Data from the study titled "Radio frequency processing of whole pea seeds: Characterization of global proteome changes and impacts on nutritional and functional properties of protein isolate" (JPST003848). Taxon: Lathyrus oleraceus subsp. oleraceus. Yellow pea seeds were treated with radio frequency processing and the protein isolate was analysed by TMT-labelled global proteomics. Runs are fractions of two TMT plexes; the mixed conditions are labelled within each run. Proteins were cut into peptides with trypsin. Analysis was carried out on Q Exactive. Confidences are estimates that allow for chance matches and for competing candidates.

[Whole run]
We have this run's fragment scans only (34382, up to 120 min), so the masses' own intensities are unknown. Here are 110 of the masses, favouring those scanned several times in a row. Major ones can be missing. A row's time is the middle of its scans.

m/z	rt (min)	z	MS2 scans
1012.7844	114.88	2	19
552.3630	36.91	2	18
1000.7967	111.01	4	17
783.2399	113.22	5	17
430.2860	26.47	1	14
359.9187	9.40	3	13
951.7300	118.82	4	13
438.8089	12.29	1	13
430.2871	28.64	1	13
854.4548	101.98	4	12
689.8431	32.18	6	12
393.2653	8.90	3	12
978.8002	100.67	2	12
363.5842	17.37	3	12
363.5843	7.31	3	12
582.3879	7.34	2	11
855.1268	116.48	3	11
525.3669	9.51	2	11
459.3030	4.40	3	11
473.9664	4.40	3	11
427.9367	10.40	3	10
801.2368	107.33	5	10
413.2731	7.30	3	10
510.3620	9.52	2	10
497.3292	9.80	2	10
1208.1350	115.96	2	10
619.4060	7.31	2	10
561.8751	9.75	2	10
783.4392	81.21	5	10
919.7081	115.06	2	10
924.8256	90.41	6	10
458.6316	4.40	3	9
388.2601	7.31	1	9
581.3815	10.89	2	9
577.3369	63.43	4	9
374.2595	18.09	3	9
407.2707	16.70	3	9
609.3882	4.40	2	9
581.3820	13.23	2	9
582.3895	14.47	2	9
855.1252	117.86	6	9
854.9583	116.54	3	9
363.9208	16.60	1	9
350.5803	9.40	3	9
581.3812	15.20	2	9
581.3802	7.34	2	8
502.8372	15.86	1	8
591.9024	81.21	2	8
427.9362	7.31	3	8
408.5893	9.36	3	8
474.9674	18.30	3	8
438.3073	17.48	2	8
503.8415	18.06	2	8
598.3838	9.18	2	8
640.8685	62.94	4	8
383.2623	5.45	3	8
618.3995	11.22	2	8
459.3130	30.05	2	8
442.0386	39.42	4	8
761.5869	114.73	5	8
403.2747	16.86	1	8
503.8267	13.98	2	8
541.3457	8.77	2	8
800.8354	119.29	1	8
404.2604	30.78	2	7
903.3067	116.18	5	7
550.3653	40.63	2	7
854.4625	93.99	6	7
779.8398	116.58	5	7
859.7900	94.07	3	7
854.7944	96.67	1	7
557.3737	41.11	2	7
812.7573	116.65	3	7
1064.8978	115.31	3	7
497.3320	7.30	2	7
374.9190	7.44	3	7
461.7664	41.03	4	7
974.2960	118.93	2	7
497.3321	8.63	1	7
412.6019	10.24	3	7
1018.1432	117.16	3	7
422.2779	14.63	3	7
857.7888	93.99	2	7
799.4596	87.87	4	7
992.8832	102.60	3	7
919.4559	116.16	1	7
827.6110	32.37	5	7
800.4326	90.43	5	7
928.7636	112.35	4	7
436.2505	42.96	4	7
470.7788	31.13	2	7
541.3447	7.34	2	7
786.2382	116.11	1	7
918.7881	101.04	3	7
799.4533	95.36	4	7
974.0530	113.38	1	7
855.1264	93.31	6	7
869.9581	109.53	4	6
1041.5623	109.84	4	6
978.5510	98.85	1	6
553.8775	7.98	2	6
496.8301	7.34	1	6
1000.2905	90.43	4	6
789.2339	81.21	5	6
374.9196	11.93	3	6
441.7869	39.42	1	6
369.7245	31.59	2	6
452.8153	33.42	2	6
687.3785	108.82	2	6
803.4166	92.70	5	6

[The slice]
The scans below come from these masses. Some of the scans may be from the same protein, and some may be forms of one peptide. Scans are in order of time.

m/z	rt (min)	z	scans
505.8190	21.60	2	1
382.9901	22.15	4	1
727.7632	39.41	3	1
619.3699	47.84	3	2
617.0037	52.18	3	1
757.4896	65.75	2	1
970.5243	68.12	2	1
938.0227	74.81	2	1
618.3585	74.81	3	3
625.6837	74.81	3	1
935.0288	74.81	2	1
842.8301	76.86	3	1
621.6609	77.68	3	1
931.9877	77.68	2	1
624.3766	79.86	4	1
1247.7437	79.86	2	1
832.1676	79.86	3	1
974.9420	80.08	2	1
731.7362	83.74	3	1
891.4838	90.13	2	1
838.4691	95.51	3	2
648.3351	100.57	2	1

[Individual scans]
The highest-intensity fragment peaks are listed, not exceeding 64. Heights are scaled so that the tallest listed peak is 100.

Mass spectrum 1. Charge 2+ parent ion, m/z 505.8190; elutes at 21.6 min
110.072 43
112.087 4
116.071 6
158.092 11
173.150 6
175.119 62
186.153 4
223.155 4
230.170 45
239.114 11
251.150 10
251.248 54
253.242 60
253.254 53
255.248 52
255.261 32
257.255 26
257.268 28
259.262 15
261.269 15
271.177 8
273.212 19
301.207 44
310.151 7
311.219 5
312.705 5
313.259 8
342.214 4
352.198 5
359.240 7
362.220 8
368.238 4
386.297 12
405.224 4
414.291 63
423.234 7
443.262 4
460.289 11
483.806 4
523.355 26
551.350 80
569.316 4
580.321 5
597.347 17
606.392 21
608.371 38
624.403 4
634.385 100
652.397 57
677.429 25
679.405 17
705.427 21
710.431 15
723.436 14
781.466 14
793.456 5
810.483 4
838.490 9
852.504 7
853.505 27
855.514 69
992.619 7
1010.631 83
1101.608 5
Peak labels: 175.119 [y1 +R]; 359.240 [y3 +AI]; 460.289 [y4 +T]; 597.347 [y5 +H]; 710.431 [y6 +L]; 301.207 [b1 +[TMT6plex]-A]; 414.291 [b2 +L]; 551.350 [b3 +H]; 652.397 [b4 +T]; 723.436 [b5 +A]; 362.220 [b5^2]; 158.092 [y1-17]; 271.177 [y2-17]; 342.214 [y3-17]; 443.262 [y4-17]; 580.321 [y5-17]; 634.385 [b4-18]; 705.427 [b5-18]; 273.212 [a1]; 386.297 [a2]; 523.355 [a3]; 624.403 [a4]; 1010.631 [parent]; 223.155 [LH-28 internal]; 239.114 [HT internal]; 251.150 [LH internal]; 310.151 [HTA internal]; 352.198 [LHT internal]; 423.234 [LHTA internal]; 110.072 [imm(H)]; 112.087 [imm(R-17)]; 230.170 [tag ion]
Best hit: [TMT6plex]-ALHTAIR (99%)
Protein: Annexin (KIW84_056064, A0A9D4WX61)

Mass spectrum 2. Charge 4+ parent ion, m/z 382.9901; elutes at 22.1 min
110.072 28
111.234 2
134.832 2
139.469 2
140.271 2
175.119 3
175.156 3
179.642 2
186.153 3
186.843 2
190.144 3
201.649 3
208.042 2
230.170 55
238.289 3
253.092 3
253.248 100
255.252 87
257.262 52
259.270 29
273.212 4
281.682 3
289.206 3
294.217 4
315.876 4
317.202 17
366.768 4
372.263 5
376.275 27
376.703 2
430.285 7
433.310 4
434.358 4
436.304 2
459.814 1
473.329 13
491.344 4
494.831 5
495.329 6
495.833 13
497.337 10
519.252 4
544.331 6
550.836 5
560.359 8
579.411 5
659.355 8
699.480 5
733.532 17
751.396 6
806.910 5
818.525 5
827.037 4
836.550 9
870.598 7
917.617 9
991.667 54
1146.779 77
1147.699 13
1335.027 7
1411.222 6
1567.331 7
Peak labels: 376.275 [y1 +K[TMT6plex]]; 733.532 [y2 +K[TMT6plex]]; 870.598 [y3 +H]; 317.202 [b1 +[TMT6plex]-S]; 430.285 [b2 +I]; 544.331 [b3 +N]; 659.355 [b4 +D]; 289.206 [a1]; 110.072 [imm(H)]; 230.170 [tag ion]
Best hit: [TMT6plex]-SINDHK[TMT6plex]K[TMT6plex] (90%)
Protein: Annexin (KIW84_056064, A0A9D4WX61)

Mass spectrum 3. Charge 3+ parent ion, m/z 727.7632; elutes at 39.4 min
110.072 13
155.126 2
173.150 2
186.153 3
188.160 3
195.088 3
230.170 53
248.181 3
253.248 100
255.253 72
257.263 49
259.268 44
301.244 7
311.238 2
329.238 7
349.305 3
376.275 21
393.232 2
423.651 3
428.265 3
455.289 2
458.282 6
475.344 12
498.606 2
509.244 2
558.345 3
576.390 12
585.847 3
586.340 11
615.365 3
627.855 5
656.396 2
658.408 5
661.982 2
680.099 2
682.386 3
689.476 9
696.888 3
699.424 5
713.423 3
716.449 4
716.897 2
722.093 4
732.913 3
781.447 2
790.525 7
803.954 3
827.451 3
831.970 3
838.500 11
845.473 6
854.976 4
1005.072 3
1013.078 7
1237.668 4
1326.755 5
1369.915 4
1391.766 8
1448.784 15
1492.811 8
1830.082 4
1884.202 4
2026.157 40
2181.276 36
Peak labels: 376.275 [y1 +K[TMT6plex]]; 475.344 [y2 +V]; 576.390 [y3 +T]; 689.476 [y4 +L]; 790.525 [y5 +T]; 615.365 [y10^2]; 1326.755 [y11 +P]; 329.238 [b1 +[TMT6plex]-V]; 458.282 [b2 +E]; 586.340 [b3 +Q]; 699.424 [b4 +L]; 428.265 [b5^2 +R]; 627.855 [b10^2]; 1391.766 [b11 +H]; 1492.811 [b12 +T]; 455.289 [y6-18^2]; 838.500 [b5-17]; 1237.668 [b10-17]; 301.244 [a1]; 558.345 [a3]; 722.093 [parent-17^3]; 2181.276 [parent]; 110.072 [imm(H)]; 230.170 [tag ion]
Best hit: [TMT6plex]-VEQLRPGTSGHTLTVK[TMT6plex] (99%)
Protein: Single-stranded DNA binding protein Ssb-like OB fold domain-containing protein (KIW84_043703, A0A9D4XED1)

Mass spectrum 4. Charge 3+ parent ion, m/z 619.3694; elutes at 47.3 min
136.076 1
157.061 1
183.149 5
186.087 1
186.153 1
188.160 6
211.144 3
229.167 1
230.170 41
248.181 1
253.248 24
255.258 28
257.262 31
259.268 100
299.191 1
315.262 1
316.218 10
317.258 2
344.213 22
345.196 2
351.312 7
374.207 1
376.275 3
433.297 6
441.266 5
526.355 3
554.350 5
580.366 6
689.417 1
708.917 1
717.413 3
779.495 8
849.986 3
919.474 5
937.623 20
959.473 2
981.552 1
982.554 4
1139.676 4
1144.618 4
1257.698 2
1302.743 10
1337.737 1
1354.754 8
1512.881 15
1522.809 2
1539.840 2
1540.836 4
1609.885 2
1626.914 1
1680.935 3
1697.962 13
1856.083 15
Peak labels: none made
Best hit: unassigned

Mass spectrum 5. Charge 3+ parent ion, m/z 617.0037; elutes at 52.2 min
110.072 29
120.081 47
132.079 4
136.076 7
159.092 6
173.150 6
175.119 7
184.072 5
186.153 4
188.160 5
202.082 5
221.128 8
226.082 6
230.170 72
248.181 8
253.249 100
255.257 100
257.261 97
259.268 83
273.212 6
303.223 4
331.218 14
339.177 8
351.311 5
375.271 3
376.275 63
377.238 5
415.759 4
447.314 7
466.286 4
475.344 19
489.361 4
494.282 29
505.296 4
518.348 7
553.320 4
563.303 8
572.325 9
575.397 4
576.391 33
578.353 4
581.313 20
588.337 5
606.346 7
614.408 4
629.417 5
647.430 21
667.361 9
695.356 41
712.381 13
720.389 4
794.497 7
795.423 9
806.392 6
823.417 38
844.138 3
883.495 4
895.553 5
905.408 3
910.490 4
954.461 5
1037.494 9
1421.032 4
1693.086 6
Peak labels: 376.275 [y1 +K[TMT6plex]]; 475.344 [y2 +V]; 576.391 [y3 +T]; 647.430 [y4 +A]; 794.497 [y5 +F]; 895.553 [y6 +T]; 331.218 [b1 +[TMT6plex]-T]; 494.282 [b2 +Y]; 581.313 [b3 +S]; 695.356 [b4 +N]; 823.417 [b5 +Q]; 954.461 [b6 +M]; 629.417 [y4-18]; 563.303 [b3-18]; 806.392 [b5-17]; 1037.494 [b7-18]; 303.223 [a1]; 466.286 [a2]; 553.320 [a3]; 667.361 [a4]; 795.423 [a5]; 120.081 [imm(F)]; 136.076 [imm(Y)]; 230.170 [tag ion]
Best hit: [TMT6plex]-TYSNQMTFATVK[TMT6plex] (99%)
Protein: Uncharacterized protein (KIW84_015150, A0A9D5BQ51)

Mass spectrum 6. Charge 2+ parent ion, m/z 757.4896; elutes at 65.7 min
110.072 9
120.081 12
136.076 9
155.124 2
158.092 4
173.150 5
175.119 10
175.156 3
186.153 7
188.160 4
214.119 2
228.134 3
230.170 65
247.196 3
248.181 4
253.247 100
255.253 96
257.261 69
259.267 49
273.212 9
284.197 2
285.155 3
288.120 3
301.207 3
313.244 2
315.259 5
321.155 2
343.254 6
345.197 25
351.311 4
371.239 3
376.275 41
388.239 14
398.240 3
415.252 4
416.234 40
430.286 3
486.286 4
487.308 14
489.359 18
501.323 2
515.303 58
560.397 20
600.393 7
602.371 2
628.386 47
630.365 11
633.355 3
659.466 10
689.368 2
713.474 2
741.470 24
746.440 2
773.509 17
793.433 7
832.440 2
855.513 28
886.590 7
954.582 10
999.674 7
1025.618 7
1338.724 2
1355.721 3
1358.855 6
Peak labels: 376.275 [y1 +K[TMT6plex]]; 489.359 [y2 +I]; 560.397 [y3 +A]; 659.466 [y4 +V]; 773.509 [y5 +N]; 886.590 [y6 +I]; 999.674 [y7 +L]; 345.197 [b1 +[TMT6plex]-D]; 416.234 [b2 +A]; 515.303 [b3 +V]; 628.386 [b4 +L]; 741.470 [b5 +I]; 855.513 [b6 +N]; 954.582 [b7 +V]; 1025.618 [b8 +A]; 388.239 [a2]; 487.308 [a3]; 600.393 [a4]; 713.474 [a5]; 214.119 [NV internal]; 228.134 [IN internal]; 284.197 [AVL internal]; 285.155 [NVA internal]; 398.240 [INVA internal]; 230.170 [tag ion]
Best hit: [TMT6plex]-DAVLINVAIK[TMT6plex] (99%)
Protein: Annexin (KIW84_056064, A0A9D4WX61)

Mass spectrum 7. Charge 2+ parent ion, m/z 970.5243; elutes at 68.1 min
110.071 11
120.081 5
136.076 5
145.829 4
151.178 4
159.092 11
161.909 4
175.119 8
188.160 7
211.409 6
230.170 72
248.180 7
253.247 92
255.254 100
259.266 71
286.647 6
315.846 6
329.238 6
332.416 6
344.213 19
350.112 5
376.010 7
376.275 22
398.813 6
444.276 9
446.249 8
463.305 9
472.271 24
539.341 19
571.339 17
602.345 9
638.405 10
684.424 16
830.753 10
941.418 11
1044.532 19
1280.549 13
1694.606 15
Peak labels: 376.275 [y1 +K[TMT6plex]]; 539.341 [y2 +Y]; 638.405 [y3 +V]; 344.213 [b1 +[TMT6plex]-N]; 472.271 [b2 +Q]; 571.339 [b3 +V]; 684.424 [b4 +I]; 1044.532 [b7 +NMD]; 444.276 [a2]; 136.076 [imm(Y)]; 159.092 [imm(W)]; 230.170 [tag ion]
Best hit: [TMT6plex]-NQVINMDAWVYK[TMT6plex] isolated at M+1 (90%)
Protein: Amidase domain-containing protein (KIW84_071051, A0A9D4ZVD8)

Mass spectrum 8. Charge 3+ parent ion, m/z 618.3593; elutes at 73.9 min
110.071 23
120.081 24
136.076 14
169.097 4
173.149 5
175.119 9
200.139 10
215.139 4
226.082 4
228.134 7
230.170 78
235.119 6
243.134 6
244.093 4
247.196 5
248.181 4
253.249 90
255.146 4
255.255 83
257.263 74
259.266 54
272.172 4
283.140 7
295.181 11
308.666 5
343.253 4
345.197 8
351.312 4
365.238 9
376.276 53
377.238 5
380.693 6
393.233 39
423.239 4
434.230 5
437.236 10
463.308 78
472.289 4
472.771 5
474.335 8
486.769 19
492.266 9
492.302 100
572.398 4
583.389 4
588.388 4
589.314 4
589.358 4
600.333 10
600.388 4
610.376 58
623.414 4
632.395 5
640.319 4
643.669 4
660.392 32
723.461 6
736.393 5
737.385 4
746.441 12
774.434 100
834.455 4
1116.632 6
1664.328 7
Peak labels: 376.276 [y1 +K[TMT6plex]]; 463.308 [y2 +S]; 610.376 [y3 +F]; 723.461 [y4 +I]; 393.233 [b1 +[TMT6plex]-Y]; 492.302 [b2 +V]; 589.358 [b3 +P]; 660.392 [b4 +A]; 774.434 [b5 +N]; 365.238 [a1]; 632.395 [a4]; 746.441 [a5]; 169.097 [PA internal]; 200.139 [NL-28 internal]; 215.139 [LE-28 internal]; 226.082 [EN-18 internal]; 228.134 [NL internal]; 243.134 [LE internal]; 244.093 [EN internal]; 283.140 [PAN internal]; 120.081 [imm(F)]; 136.076 [imm(Y)]; 230.170 [tag ion]
Best hit: [TMT6plex]-YVPANLENIFSK[TMT6plex] (99%)
Protein: Peroxygenase (KIW84_063752, A0A9D4W9R0)

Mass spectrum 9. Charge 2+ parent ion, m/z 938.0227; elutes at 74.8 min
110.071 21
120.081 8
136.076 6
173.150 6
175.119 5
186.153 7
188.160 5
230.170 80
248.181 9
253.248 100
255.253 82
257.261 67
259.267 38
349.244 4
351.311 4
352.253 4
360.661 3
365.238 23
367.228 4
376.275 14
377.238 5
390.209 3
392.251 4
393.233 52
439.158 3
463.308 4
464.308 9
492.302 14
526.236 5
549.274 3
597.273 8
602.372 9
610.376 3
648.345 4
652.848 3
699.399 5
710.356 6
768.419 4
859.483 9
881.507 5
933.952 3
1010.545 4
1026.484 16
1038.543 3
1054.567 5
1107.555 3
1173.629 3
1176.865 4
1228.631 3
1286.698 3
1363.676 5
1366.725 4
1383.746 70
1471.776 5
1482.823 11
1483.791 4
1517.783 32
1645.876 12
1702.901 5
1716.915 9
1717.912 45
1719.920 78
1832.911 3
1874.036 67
Against scan 8, this peptide measures about 21.97 Da heavier. Shared peaks include that scan's b1, b2, y1, y2 and y3.
Peak labels: 376.275 [y1 +K[TMT6plex]]; 463.308 [y2 +S]; 610.376 [y3 +F]; 1286.698 [y9]; 1383.746 [y10 +P]; 1482.823 [y11 +V]; 393.233 [b1 +[TMT6plex]-Y]; 492.302 [b2 +V]; 1038.543 [b7]; 1366.725 [y10-17]; 365.238 [a1]; 464.308 [a2]; 1010.545 [a7]; 120.081 [imm(F)]; 136.076 [imm(Y)]; 230.170 [tag ion]
Best hit: [TMT6plex]-YVPANLENIFSK[TMT6plex] plus a sodium ion in place of a proton (+21.982 Da), site not determined (90%)
Protein: Peroxygenase (KIW84_063752, A0A9D4W9R0)

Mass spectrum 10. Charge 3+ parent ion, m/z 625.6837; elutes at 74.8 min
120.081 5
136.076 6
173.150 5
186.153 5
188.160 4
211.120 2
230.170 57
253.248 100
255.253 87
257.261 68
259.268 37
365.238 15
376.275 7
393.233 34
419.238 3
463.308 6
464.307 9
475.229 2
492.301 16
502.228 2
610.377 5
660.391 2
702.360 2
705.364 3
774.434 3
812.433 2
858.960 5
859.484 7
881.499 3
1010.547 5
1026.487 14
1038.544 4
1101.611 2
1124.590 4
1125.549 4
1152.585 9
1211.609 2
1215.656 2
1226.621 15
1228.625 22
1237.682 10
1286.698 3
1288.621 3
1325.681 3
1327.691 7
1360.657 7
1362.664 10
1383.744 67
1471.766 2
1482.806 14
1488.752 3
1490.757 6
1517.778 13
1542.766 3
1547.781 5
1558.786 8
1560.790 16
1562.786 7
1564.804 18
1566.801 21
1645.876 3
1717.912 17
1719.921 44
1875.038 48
The same neutral mass as scan 9, in a different charge state and at about the same time. The peaks in common include scan 9's b2, b7, y1, y2, y3, y9, y10 and y11.
Peak labels: 376.275 [y1 +K[TMT6plex]]; 463.308 [y2 +S]; 610.377 [y3 +F]; 1101.611 [y7]; 1215.656 [y8 +N]; 1286.698 [y9 +A]; 1383.744 [y10 +P]; 1482.806 [y11 +V]; 393.233 [b1 +[TMT6plex]-Y]; 492.301 [b2 +V]; 660.391 [b4 +PA]; 774.434 [b5 +N]; 1038.544 [b7 +LE[Cation:Na]]; 1152.585 [b8 +N]; 365.238 [a1]; 464.307 [a2]; 1010.547 [a7]; 1124.590 [a8]; 1875.038 [parent]; 120.081 [imm(F)]; 136.076 [imm(Y)]; 230.170 [tag ion]
Best hit: [TMT6plex]-YVPANLENIFSK[TMT6plex] and a sodium ion in place of a proton (+21.982 Da), position not fixed by the fragments (90%)
Protein: Peroxygenase (KIW84_063752, A0A9D4W9R0)

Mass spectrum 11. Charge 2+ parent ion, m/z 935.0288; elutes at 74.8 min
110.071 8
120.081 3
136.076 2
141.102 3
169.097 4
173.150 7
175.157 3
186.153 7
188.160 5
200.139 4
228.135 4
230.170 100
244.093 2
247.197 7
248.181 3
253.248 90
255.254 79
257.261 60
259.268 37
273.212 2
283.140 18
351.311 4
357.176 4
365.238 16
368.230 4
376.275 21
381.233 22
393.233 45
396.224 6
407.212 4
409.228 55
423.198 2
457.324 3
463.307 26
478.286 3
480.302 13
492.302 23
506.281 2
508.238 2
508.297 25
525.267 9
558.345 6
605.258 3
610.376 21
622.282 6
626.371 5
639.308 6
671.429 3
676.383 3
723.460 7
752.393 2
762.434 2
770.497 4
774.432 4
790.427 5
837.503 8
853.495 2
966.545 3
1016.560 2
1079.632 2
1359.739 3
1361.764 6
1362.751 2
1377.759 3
Against scan 8, the neutral mass is about 15.99 Da heavier. The peaks in common include scan 8's b1, b2, y1, y2, y3 and y4. Moved by the same mass: scan 8's b4 to 676.383, b5 to 790.427.
Peak labels: 376.275 [y1 +K[TMT6plex]]; 463.307 [y2 +S]; 610.376 [y3 +F]; 723.460 [y4 +I]; 837.503 [y5 +N]; 966.545 [y6 +E]; 1079.632 [y7 +L]; 1377.759 [y10 +P[Oxidation]AN]; 393.233 [b1 +[TMT6plex]-Y]; 492.302 [b2 +V]; 676.383 [b4 +P[Oxidation]A]; 790.427 [b5 +N]; 1359.739 [y10-18]; 365.238 [a1]; 762.434 [a5]; 357.176 [NLE internal]; 120.081 [imm(F)]; 136.076 [imm(Y)]; 230.170 [tag ion]
Best hit: [TMT6plex]-YVP[Oxidation]ANLENIFSK[TMT6plex] (70%)
Protein: Peroxygenase (KIW84_063752, A0A9D4W9R0), if the peptide is right

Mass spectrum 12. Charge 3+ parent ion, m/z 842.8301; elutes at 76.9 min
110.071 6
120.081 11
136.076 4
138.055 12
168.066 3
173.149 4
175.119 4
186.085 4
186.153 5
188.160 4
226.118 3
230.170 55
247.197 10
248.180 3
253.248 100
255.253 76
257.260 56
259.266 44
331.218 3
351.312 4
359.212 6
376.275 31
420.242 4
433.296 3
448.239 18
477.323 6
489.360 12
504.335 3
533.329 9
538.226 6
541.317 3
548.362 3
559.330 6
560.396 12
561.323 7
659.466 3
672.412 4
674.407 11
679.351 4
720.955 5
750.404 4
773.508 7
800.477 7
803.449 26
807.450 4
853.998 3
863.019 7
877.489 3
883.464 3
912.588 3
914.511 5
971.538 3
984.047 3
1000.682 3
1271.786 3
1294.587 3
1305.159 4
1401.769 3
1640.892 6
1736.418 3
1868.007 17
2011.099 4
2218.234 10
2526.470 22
Relative to scan 6, this peptide measures about 1012.50 Da heavier. The peaks in common include scan 6's y1, y2, y3, y4 and y5. Shifted by that mass: scan 6's b4 to 1640.892 (b12 here), b6 to 1868.007 (b14 here).
Peak labels: 376.275 [y1 +K[TMT6plex]]; 489.360 [y2 +I]; 560.396 [y3 +A]; 659.466 [y4 +V]; 773.508 [y5 +N]; 720.955 [y11^2]; 448.239 [b1 +[TMT6plex]-W[Dioxidation]]; 561.323 [b2 +I]; 674.407 [b3 +L]; 803.449 [b4 +E]; 971.538 [b6 +PA]; 679.351 [b9^2 +DRD]; 1640.892 [b12 +AVL]; 877.489 [b13^2 +I]; 1868.007 [b14 +N]; 984.047 [b15^2 +V]; 853.998 [y14-17^2]; 420.242 [a1]; 533.329 [a2]; 2526.470 [parent]; 230.170 [tag ion]
Best hit: [TMT6plex]-W[Dioxidation]ILEPADRDAVLINVAIK[TMT6plex] (90%)
Protein: Annexin (KIW84_056064, A0A9D4WX61)

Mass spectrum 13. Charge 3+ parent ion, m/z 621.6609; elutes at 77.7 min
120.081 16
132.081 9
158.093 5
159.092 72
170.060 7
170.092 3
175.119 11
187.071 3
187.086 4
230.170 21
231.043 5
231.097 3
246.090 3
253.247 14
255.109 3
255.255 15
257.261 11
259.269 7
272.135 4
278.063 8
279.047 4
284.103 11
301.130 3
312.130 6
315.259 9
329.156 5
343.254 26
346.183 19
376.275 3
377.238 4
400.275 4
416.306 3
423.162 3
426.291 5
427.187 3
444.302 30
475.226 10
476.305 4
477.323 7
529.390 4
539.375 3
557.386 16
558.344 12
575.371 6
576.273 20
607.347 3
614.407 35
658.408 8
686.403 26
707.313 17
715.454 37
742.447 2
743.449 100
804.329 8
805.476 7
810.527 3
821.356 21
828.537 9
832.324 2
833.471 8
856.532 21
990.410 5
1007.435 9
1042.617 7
Peak labels: 175.119 [y1 +R]; 346.183 [y3 +GN]; 475.226 [y4 +E]; 576.273 [y5 +T]; 707.313 [y6 +M]; 821.356 [y7 +N]; 1007.435 [y8 +W]; 343.254 [b1 +[TMT6plex]-L]; 444.302 [b2 +T]; 557.386 [b3 +L]; 614.407 [b4 +G]; 743.449 [b5 +E]; 856.532 [b6 +I]; 1042.617 [b7 +W]; 158.093 [y1-17]; 272.135 [y2-17]; 329.156 [y3-17]; 804.329 [y7-17]; 990.410 [y8-17]; 426.291 [b2-18]; 539.375 [b3-18]; 315.259 [a1]; 416.306 [a2]; 529.390 [a3]; 715.454 [a5]; 828.537 [a6]; 187.071 [GE internal]; 231.097 [TE internal]; 246.090 [NM internal]; 301.130 [WN internal]; 159.092 [imm(W)]; 230.170 [tag ion]
Best hit: [TMT6plex]-LTLGEIWNMTEGNR (99%)
Protein: Peroxygenase (KIW84_063752, A0A9D4W9R0)

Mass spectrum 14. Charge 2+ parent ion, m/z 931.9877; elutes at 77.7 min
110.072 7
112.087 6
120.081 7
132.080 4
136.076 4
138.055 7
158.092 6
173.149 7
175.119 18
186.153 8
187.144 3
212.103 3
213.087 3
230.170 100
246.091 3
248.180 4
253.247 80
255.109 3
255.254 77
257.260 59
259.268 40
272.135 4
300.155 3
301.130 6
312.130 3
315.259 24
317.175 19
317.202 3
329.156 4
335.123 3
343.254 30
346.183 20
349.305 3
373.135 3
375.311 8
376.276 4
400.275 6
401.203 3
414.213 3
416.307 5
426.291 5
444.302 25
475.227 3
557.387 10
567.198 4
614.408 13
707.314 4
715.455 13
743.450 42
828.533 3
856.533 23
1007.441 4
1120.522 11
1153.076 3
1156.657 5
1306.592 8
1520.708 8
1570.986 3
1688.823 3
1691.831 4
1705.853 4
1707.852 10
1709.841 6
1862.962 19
Same neutral mass as scan 13, at another charge and at about the same time. Recurring here: that scan's b4, b5, b6, y1, y3, y4, y6 and y8.
Peak labels: 175.119 [y1 +R]; 346.183 [y3 +GN]; 475.227 [y4 +E]; 707.314 [y6 +MT]; 1007.441 [y8 +WN]; 1120.522 [y9 +I]; 1306.592 [y11 +GE]; 1520.708 [y13 +TL]; 343.254 [b1 +[TMT6plex]-L]; 444.302 [b2 +T]; 557.387 [b3 +L]; 614.408 [b4 +G]; 743.450 [b5 +E]; 856.533 [b6 +I]; 1156.657 [b8 +WN]; 158.092 [y1-17]; 272.135 [y2-17]; 329.156 [y3-17]; 426.291 [b2-18]; 315.259 [a1]; 416.307 [a2]; 715.455 [a5]; 1862.962 [parent]; 300.155 [LGE internal]; 401.203 [TLGE internal]; 414.213 [IWN internal]; 112.087 [imm(R-17)]; 230.170 [tag ion]
Best hit: [TMT6plex]-LTLGEIWNMTEGNR (99%)
Protein: Peroxygenase (KIW84_063752, A0A9D4W9R0)

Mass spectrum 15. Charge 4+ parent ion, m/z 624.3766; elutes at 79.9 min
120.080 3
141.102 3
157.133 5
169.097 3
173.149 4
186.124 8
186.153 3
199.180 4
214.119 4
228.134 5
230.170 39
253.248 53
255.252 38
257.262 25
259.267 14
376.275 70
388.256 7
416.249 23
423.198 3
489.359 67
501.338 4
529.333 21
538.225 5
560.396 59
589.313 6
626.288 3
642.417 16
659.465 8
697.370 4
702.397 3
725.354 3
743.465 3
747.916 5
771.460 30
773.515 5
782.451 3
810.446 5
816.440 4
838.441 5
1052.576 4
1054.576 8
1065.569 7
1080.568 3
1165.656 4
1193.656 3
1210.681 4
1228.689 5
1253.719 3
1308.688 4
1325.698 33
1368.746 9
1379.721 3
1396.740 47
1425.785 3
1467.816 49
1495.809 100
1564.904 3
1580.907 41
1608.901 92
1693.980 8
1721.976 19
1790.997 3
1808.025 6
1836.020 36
Against scan 12, this peptide measures about 31.99 Da lighter. Recurring here: scan 12's y1, y2, y3, y4 and y5. Shifted by that mass: scan 12's b1 to 416.249, b2 to 529.333, b3 to 642.417, b4 to 771.460, b12 to 1608.901.
Peak labels: 376.275 [y1 +K[TMT6plex]]; 489.359 [y2 +I]; 560.396 [y3 +A]; 659.465 [y4 +V]; 773.515 [y5 +N]; 416.249 [b1 +[TMT6plex]-W]; 529.333 [b2 +I]; 642.417 [b3 +L]; 771.460 [b4 +E]; 1054.576 [b7 +PAD]; 1210.681 [b8 +R]; 1325.698 [b9 +D]; 1396.740 [b10 +A]; 1495.809 [b11 +V]; 1608.901 [b12 +L]; 1721.976 [b13 +I]; 1836.020 [b14 +N]; 1193.656 [b8-17]; 1308.688 [b9-17]; 1379.721 [b10-17]; 388.256 [a1]; 501.338 [a2]; 743.465 [a4]; 1368.746 [a10]; 1467.816 [a11]; 1580.907 [a12]; 1693.980 [a13]; 1808.025 [a14]; 141.102 [PA-28 internal]; 169.097 [PA internal]; 186.124 [NV-28 internal]; 214.119 [NV internal]; 228.134 [IN internal]; 626.288 [PADRDA internal]; 230.170 [tag ion]
Best hit: [TMT6plex]-WILEPADRDAVLINVAIK[TMT6plex] (99%)
Protein: Annexin (KIW84_056064, A0A9D4WX61)

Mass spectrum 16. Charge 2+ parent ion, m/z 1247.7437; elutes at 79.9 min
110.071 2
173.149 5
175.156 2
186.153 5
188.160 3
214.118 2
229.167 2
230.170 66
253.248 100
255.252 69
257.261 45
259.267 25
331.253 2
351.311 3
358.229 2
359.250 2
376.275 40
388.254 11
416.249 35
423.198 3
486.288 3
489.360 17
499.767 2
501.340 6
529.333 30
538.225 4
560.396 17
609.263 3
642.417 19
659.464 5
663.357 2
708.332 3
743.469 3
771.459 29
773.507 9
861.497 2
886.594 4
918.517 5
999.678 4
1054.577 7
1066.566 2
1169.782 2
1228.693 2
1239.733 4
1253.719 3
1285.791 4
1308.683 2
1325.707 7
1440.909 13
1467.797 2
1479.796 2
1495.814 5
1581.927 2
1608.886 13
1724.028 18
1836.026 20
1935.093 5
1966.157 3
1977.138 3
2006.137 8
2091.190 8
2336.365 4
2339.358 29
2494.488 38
The same neutral mass as scan 15, at another charge and at about the same time. The peaks in common include that scan's b11, b12, b14, y1, y2, y3, y4 and y5.
Peak labels: 376.275 [y1 +K[TMT6plex]]; 489.360 [y2 +I]; 560.396 [y3 +A]; 659.464 [y4 +V]; 773.507 [y5 +N]; 886.594 [y6 +I]; 999.678 [y7 +L]; 1169.782 [y9 +AV]; 1440.909 [y11 +RD]; 1724.028 [y14 +PAD]; 1966.157 [y16 +LE]; 416.249 [b1 +[TMT6plex]-W]; 529.333 [b2 +I]; 642.417 [b3 +L]; 771.459 [b4 +E]; 1054.577 [b7 +PAD]; 1325.707 [b9 +RD]; 663.357 [b9^2]; 1495.814 [b11 +AV]; 1608.886 [b12 +L]; 861.497 [b13^2 +I]; 1836.026 [b14 +N]; 918.517 [b14^2]; 1935.093 [b15 +V]; 2006.137 [b16 +A]; 359.250 [y1-17]; 1308.683 [b9-17]; 388.254 [a1]; 501.340 [a2]; 743.469 [a4]; 2494.488 [parent]; 214.118 [NV internal]; 230.170 [tag ion]
Best hit: [TMT6plex]-WILEPADRDAVLINVAIK[TMT6plex] (99%)
Protein: Annexin (KIW84_056064, A0A9D4WX61)

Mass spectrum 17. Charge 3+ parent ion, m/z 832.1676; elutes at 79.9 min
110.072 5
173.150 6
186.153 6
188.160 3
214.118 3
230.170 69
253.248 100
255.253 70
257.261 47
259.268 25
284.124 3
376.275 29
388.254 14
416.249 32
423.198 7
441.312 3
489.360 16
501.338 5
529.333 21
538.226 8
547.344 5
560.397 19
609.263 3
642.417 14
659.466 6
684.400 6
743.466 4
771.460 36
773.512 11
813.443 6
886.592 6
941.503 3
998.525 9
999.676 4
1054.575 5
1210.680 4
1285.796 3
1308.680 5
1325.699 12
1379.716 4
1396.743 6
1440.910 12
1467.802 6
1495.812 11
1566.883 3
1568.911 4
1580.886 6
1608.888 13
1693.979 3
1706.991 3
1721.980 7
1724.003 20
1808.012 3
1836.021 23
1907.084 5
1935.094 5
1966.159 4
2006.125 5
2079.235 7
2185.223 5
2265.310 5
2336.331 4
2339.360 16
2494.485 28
Same neutral mass as scan 15, at another charge and at about the same time. Recurring here: that scan's b12, b13, b14, y1, y2, y3, y4 and y5.
Peak labels: 376.275 [y1 +K[TMT6plex]]; 489.360 [y2 +I]; 560.397 [y3 +A]; 659.466 [y4 +V]; 773.512 [y5 +N]; 886.592 [y6 +I]; 999.676 [y7 +L]; 1440.910 [y11]; 1966.159 [y16]; 2079.235 [y17 +I]; 416.249 [b1 +[TMT6plex]-W]; 529.333 [b2 +I]; 642.417 [b3 +L]; 771.460 [b4 +E]; 1054.575 [b7 +PAD]; 1210.680 [b8 +R]; 1325.699 [b9 +D]; 1396.743 [b10 +A]; 1495.812 [b11 +V]; 1608.888 [b12 +L]; 1721.980 [b13 +I]; 1836.021 [b14 +N]; 1935.094 [b15 +V]; 2006.125 [b16 +A]; 1706.991 [y14-17]; 1308.680 [b9-17]; 1379.716 [b10-17]; 388.254 [a1]; 501.338 [a2]; 743.466 [a4]; 1693.979 [a13]; 1907.084 [a15]; 2494.485 [parent]; 214.118 [NV internal]; 284.124 [PAD internal]; 230.170 [tag ion]
Best hit: [TMT6plex]-WILEPADRDAVLINVAIK[TMT6plex] (99%)
Protein: Annexin (KIW84_056064, A0A9D4WX61)

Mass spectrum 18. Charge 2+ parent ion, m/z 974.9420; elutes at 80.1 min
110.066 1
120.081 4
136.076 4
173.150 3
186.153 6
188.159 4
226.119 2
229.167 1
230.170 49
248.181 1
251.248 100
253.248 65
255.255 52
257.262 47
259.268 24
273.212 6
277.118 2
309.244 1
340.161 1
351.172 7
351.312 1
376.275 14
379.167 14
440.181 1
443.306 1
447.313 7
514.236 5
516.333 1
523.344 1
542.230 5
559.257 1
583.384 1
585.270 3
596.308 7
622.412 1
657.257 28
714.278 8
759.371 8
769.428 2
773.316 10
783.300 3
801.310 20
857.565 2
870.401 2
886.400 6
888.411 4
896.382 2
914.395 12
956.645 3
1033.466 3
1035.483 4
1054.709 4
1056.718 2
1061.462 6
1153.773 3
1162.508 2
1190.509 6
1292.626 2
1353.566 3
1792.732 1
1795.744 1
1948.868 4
Peak labels: 376.275 [y1 +K[+229.1629]]; 447.313 [y2 +A]; 596.308 [y3 +C[+45.9877]]; 759.371 [y4 +Y]; 888.411 [y5 +E]; 1035.483 [y6 +F]; 1292.626 [y9 +GSL]; 379.167 [b1 +[+229.1629]-C[+45.9877]]; 542.230 [b2 +Y]; 657.257 [b3 +D]; 714.278 [b4 +G]; 801.310 [b5 +S]; 914.395 [b6 +L]; 1061.462 [b7 +F]; 1190.509 [b8 +E]; 1353.566 [b9 +Y]; 870.401 [y5-18]; 783.300 [b5-18]; 896.382 [b6-18]; 351.172 [a1]; 514.236 [a2]; 773.316 [a5]; 886.400 [a6]; 1033.466 [a7]; 1162.508 [a8]; 1948.868 [parent]; 440.181 [FEY internal]; 120.081 [imm(F)]; 136.076 [imm(Y)]; 230.170 [tag ion]
Best hit: [+229.1629]-C[+45.9877]YDGSLFEYC[+45.9877]AK[+229.1629] (90%)
Protein: Peroxygenase (KIW84_063752, A0A9D4W9R0)

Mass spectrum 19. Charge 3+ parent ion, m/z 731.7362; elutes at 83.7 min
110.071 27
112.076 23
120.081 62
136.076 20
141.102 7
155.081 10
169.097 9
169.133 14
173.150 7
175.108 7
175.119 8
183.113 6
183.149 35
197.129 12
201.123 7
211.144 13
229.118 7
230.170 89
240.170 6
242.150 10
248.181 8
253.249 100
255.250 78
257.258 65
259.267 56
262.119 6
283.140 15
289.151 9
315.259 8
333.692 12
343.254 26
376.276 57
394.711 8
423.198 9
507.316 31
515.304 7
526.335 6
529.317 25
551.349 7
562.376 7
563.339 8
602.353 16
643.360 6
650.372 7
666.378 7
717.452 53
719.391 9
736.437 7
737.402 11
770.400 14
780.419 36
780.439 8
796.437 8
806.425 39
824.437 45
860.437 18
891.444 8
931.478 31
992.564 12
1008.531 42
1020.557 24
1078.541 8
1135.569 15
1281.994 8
Peak labels: 376.276 [y1 +K[TMT6plex]]; 507.316 [y2 +M]; 717.452 [y4 +PI]; 343.254 [b1 +[TMT6plex]-L]; 602.353 [b3 +MQ]; 860.437 [b5 +EE]; 931.478 [b6 +A]; 1078.541 [b7 +F]; 1135.569 [b8 +G]; 315.259 [a1]; 120.081 [imm(F)]; 230.170 [tag ion]
Best hit: [TMT6plex]-LMQEEAFGPIMPIMK[TMT6plex] (99%)
Protein: Aldehyde dehydrogenase domain-containing protein (KIW84_014429, A0A9D5GZJ1)

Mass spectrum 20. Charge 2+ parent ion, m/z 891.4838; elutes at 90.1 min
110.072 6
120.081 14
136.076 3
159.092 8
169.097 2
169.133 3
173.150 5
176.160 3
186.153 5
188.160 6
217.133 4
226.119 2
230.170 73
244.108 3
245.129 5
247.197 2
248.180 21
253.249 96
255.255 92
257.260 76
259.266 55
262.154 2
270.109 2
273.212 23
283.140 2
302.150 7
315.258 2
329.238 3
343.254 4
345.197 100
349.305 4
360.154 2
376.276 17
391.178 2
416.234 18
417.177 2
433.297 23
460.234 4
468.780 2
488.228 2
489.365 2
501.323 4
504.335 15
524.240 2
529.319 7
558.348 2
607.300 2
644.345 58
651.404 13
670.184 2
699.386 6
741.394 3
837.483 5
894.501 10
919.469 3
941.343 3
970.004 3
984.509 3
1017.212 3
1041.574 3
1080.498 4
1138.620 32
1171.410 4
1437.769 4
Peak labels: 376.276 [y1 +K[TMT6plex]]; 433.297 [y2 +G]; 504.335 [y3 +A]; 651.404 [y4 +F]; 837.483 [y5 +W]; 894.501 [y6 +G]; 1041.574 [y7 +F]; 1138.620 [y8 +P]; 1437.769 [y11 +ALD]; 345.197 [b1 +[TMT6plex]-N[Deamidated]]; 416.234 [b2 +A]; 529.319 [b3 +L]; 644.345 [b4 +D]; 741.394 [b5 +P]; 501.323 [a3]; 302.150 [PFG internal]; 360.154 [DPF internal]; 391.178 [FGW internal]; 417.177 [DPFG internal]; 488.228 [PFGW internal]; 120.081 [imm(F)]; 159.092 [imm(W)]; 230.170 [tag ion]
Best hit: [TMT6plex]-N[Deamidated]ALDPFGWFAGK[TMT6plex] (99%)
Protein: Peroxygenase (KIW84_063752, A0A9D4W9R0)

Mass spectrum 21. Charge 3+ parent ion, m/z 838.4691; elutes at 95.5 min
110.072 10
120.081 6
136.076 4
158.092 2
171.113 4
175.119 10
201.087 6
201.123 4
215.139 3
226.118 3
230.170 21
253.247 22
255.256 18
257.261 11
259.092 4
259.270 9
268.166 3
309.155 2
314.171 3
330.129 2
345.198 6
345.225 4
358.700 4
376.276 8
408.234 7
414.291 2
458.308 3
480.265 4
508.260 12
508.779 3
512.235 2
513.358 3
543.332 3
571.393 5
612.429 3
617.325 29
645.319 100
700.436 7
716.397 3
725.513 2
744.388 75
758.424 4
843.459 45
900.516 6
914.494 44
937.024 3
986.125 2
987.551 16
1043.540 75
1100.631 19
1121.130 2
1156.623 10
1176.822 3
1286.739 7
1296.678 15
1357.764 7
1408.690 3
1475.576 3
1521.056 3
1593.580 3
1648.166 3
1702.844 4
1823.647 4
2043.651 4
Peak labels: 175.119 [y1 +R]; 345.225 [y3 +AV]; 458.308 [y4 +L]; 571.393 [y5 +L]; 700.436 [y6 +E]; 900.516 [y8 +AE]; 987.551 [y9 +S]; 1100.631 [y10 +L]; 1286.739 [y12 +SV]; 1357.764 [y13 +A]; 345.198 [b1 +[TMT6plex]-D]; 508.260 [b2 +Y]; 645.319 [b3 +H]; 744.388 [b4 +V]; 843.459 [b5 +V]; 914.494 [b6 +A]; 1043.540 [b7 +E]; 1156.623 [b8 +I]; 158.092 [y1-17]; 1296.678 [b10-18]; 480.265 [a2]; 617.325 [a3]; 716.397 [a4]; 171.113 [VA internal]; 201.087 [AE internal]; 201.123 [LS internal]; 259.092 [EE internal]; 314.171 [AEI internal]; 330.129 [AEE internal]; 110.072 [imm(H)]; 136.076 [imm(Y)]; 230.170 [tag ion]
Best hit: [TMT6plex]-DYHVVAEIASVLSAEELLAVR (99%)
Protein: Annexin (KIW84_056064, A0A9D4WX61)

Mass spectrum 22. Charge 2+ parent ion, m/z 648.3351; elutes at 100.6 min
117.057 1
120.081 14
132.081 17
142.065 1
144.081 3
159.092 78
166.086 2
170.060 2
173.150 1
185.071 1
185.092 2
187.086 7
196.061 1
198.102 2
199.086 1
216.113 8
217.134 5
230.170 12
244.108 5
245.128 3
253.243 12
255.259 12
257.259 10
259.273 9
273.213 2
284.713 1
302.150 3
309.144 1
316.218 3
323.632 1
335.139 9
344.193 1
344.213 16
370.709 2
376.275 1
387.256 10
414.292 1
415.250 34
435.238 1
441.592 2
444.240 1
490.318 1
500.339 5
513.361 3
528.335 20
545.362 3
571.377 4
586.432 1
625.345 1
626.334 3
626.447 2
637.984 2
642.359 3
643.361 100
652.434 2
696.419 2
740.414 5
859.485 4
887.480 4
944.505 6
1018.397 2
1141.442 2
Peak labels: 166.086 [y1 +F]; 344.213 [b1 +[TMT6plex]-N]; 415.250 [b2 +A]; 528.335 [b3 +L]; 643.361 [b4 +D]; 740.414 [b5 +P]; 887.480 [b6 +F]; 944.505 [b7 +G]; 625.345 [b4-18]; 626.334 [b4-17]; 316.218 [a1]; 387.256 [a2]; 500.339 [a3]; 859.485 [a6]; 216.113 [GW-28 internal]; 217.134 [PF-28 internal]; 244.108 [GW internal]; 245.128 [PF internal]; 302.150 [PFG internal]; 120.081 [imm(F)]; 159.092 [imm(W)]; 230.170 [tag ion]
Best hit: [TMT6plex]-NALDPFGWF (99%)
Protein: Peroxygenase (KIW84_063752, A0A9D4W9R0)

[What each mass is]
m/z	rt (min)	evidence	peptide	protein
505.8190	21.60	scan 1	[TMT6plex]-ALHTAIR	Annexin (A0A9D4WX61)
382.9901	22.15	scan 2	[TMT6plex]-SINDHK[TMT6plex]K[TMT6plex]	Annexin (A0A9D4WX61)
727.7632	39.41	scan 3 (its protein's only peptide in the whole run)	[TMT6plex]-VEQLRPGTSGHTLTVK[TMT6plex]	Single-stranded DNA binding protein Ssb-like OB fold domain-containing protein (A0A9D4XED1) (rests on one peptide)
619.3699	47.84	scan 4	unassigned	-
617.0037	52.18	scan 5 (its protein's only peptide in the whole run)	[TMT6plex]-TYSNQMTFATVK[TMT6plex]	Uncharacterized protein (A0A9D5BQ51) (rests on one peptide)
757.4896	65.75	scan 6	[TMT6plex]-DAVLINVAIK[TMT6plex]	Annexin (A0A9D4WX61)
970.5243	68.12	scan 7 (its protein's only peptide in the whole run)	[TMT6plex]-NQVINMDAWVYK[TMT6plex] isolated at M+1	Amidase domain-containing protein (A0A9D4ZVD8) (rests on one peptide)
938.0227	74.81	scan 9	[TMT6plex]-YVPANLENIFSK[TMT6plex] + a sodium ion in place of a proton (+21.982 Da) (site open)	Peroxygenase (A0A9D4W9R0)
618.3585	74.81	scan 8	[TMT6plex]-YVPANLENIFSK[TMT6plex]	Peroxygenase (A0A9D4W9R0)
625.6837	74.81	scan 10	[TMT6plex]-YVPANLENIFSK[TMT6plex] plus a sodium ion in place of a proton (+21.982 Da), site not determined	Peroxygenase (A0A9D4W9R0)
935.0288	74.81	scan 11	[TMT6plex]-YVP[Oxidation]ANLENIFSK[TMT6plex] (uncertain)	Peroxygenase (A0A9D4W9R0), if the peptide is right
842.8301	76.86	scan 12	[TMT6plex]-W[Dioxidation]ILEPADRDAVLINVAIK[TMT6plex]	Annexin (A0A9D4WX61)
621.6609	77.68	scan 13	[TMT6plex]-LTLGEIWNMTEGNR	Peroxygenase (A0A9D4W9R0)
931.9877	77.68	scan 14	[TMT6plex]-LTLGEIWNMTEGNR	Peroxygenase (A0A9D4W9R0)
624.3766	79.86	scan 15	[TMT6plex]-WILEPADRDAVLINVAIK[TMT6plex]	Annexin (A0A9D4WX61)
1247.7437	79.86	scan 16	[TMT6plex]-WILEPADRDAVLINVAIK[TMT6plex]	Annexin (A0A9D4WX61)
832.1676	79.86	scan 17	[TMT6plex]-WILEPADRDAVLINVAIK[TMT6plex]	Annexin (A0A9D4WX61)
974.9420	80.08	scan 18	[+229.1629]-C[+45.9877]YDGSLFEYC[+45.9877]AK[+229.1629]	Peroxygenase (A0A9D4W9R0)
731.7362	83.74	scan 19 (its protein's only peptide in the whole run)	[TMT6plex]-LMQEEAFGPIMPIMK[TMT6plex]	Aldehyde dehydrogenase domain-containing protein (A0A9D5GZJ1) (rests on one peptide)
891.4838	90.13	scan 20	[TMT6plex]-N[Deamidated]ALDPFGWFAGK[TMT6plex]	Peroxygenase (A0A9D4W9R0)
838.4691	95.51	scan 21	[TMT6plex]-DYHVVAEIASVLSAEELLAVR	Annexin (A0A9D4WX61)
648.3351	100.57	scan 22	[TMT6plex]-NALDPFGWF	Peroxygenase (A0A9D4W9R0)

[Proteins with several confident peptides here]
- Scans 1, 2, 6, 12, 15, 16, 17 and 21: 5 peptides of Annexin (KIW84_056064, A0A9D4WX61). These scans cover residues 79-96, 101-121 and 231-244 of its 315 residues.
- Scans 8, 9, 10, 13, 14, 18, 20 and 22: 5 peptides of Peroxygenase (KIW84_063752, A0A9D4W9R0). These scans cover residues 148-159, 168-193 and 218-229 of its 241 residues. Scan 11 may belong here too.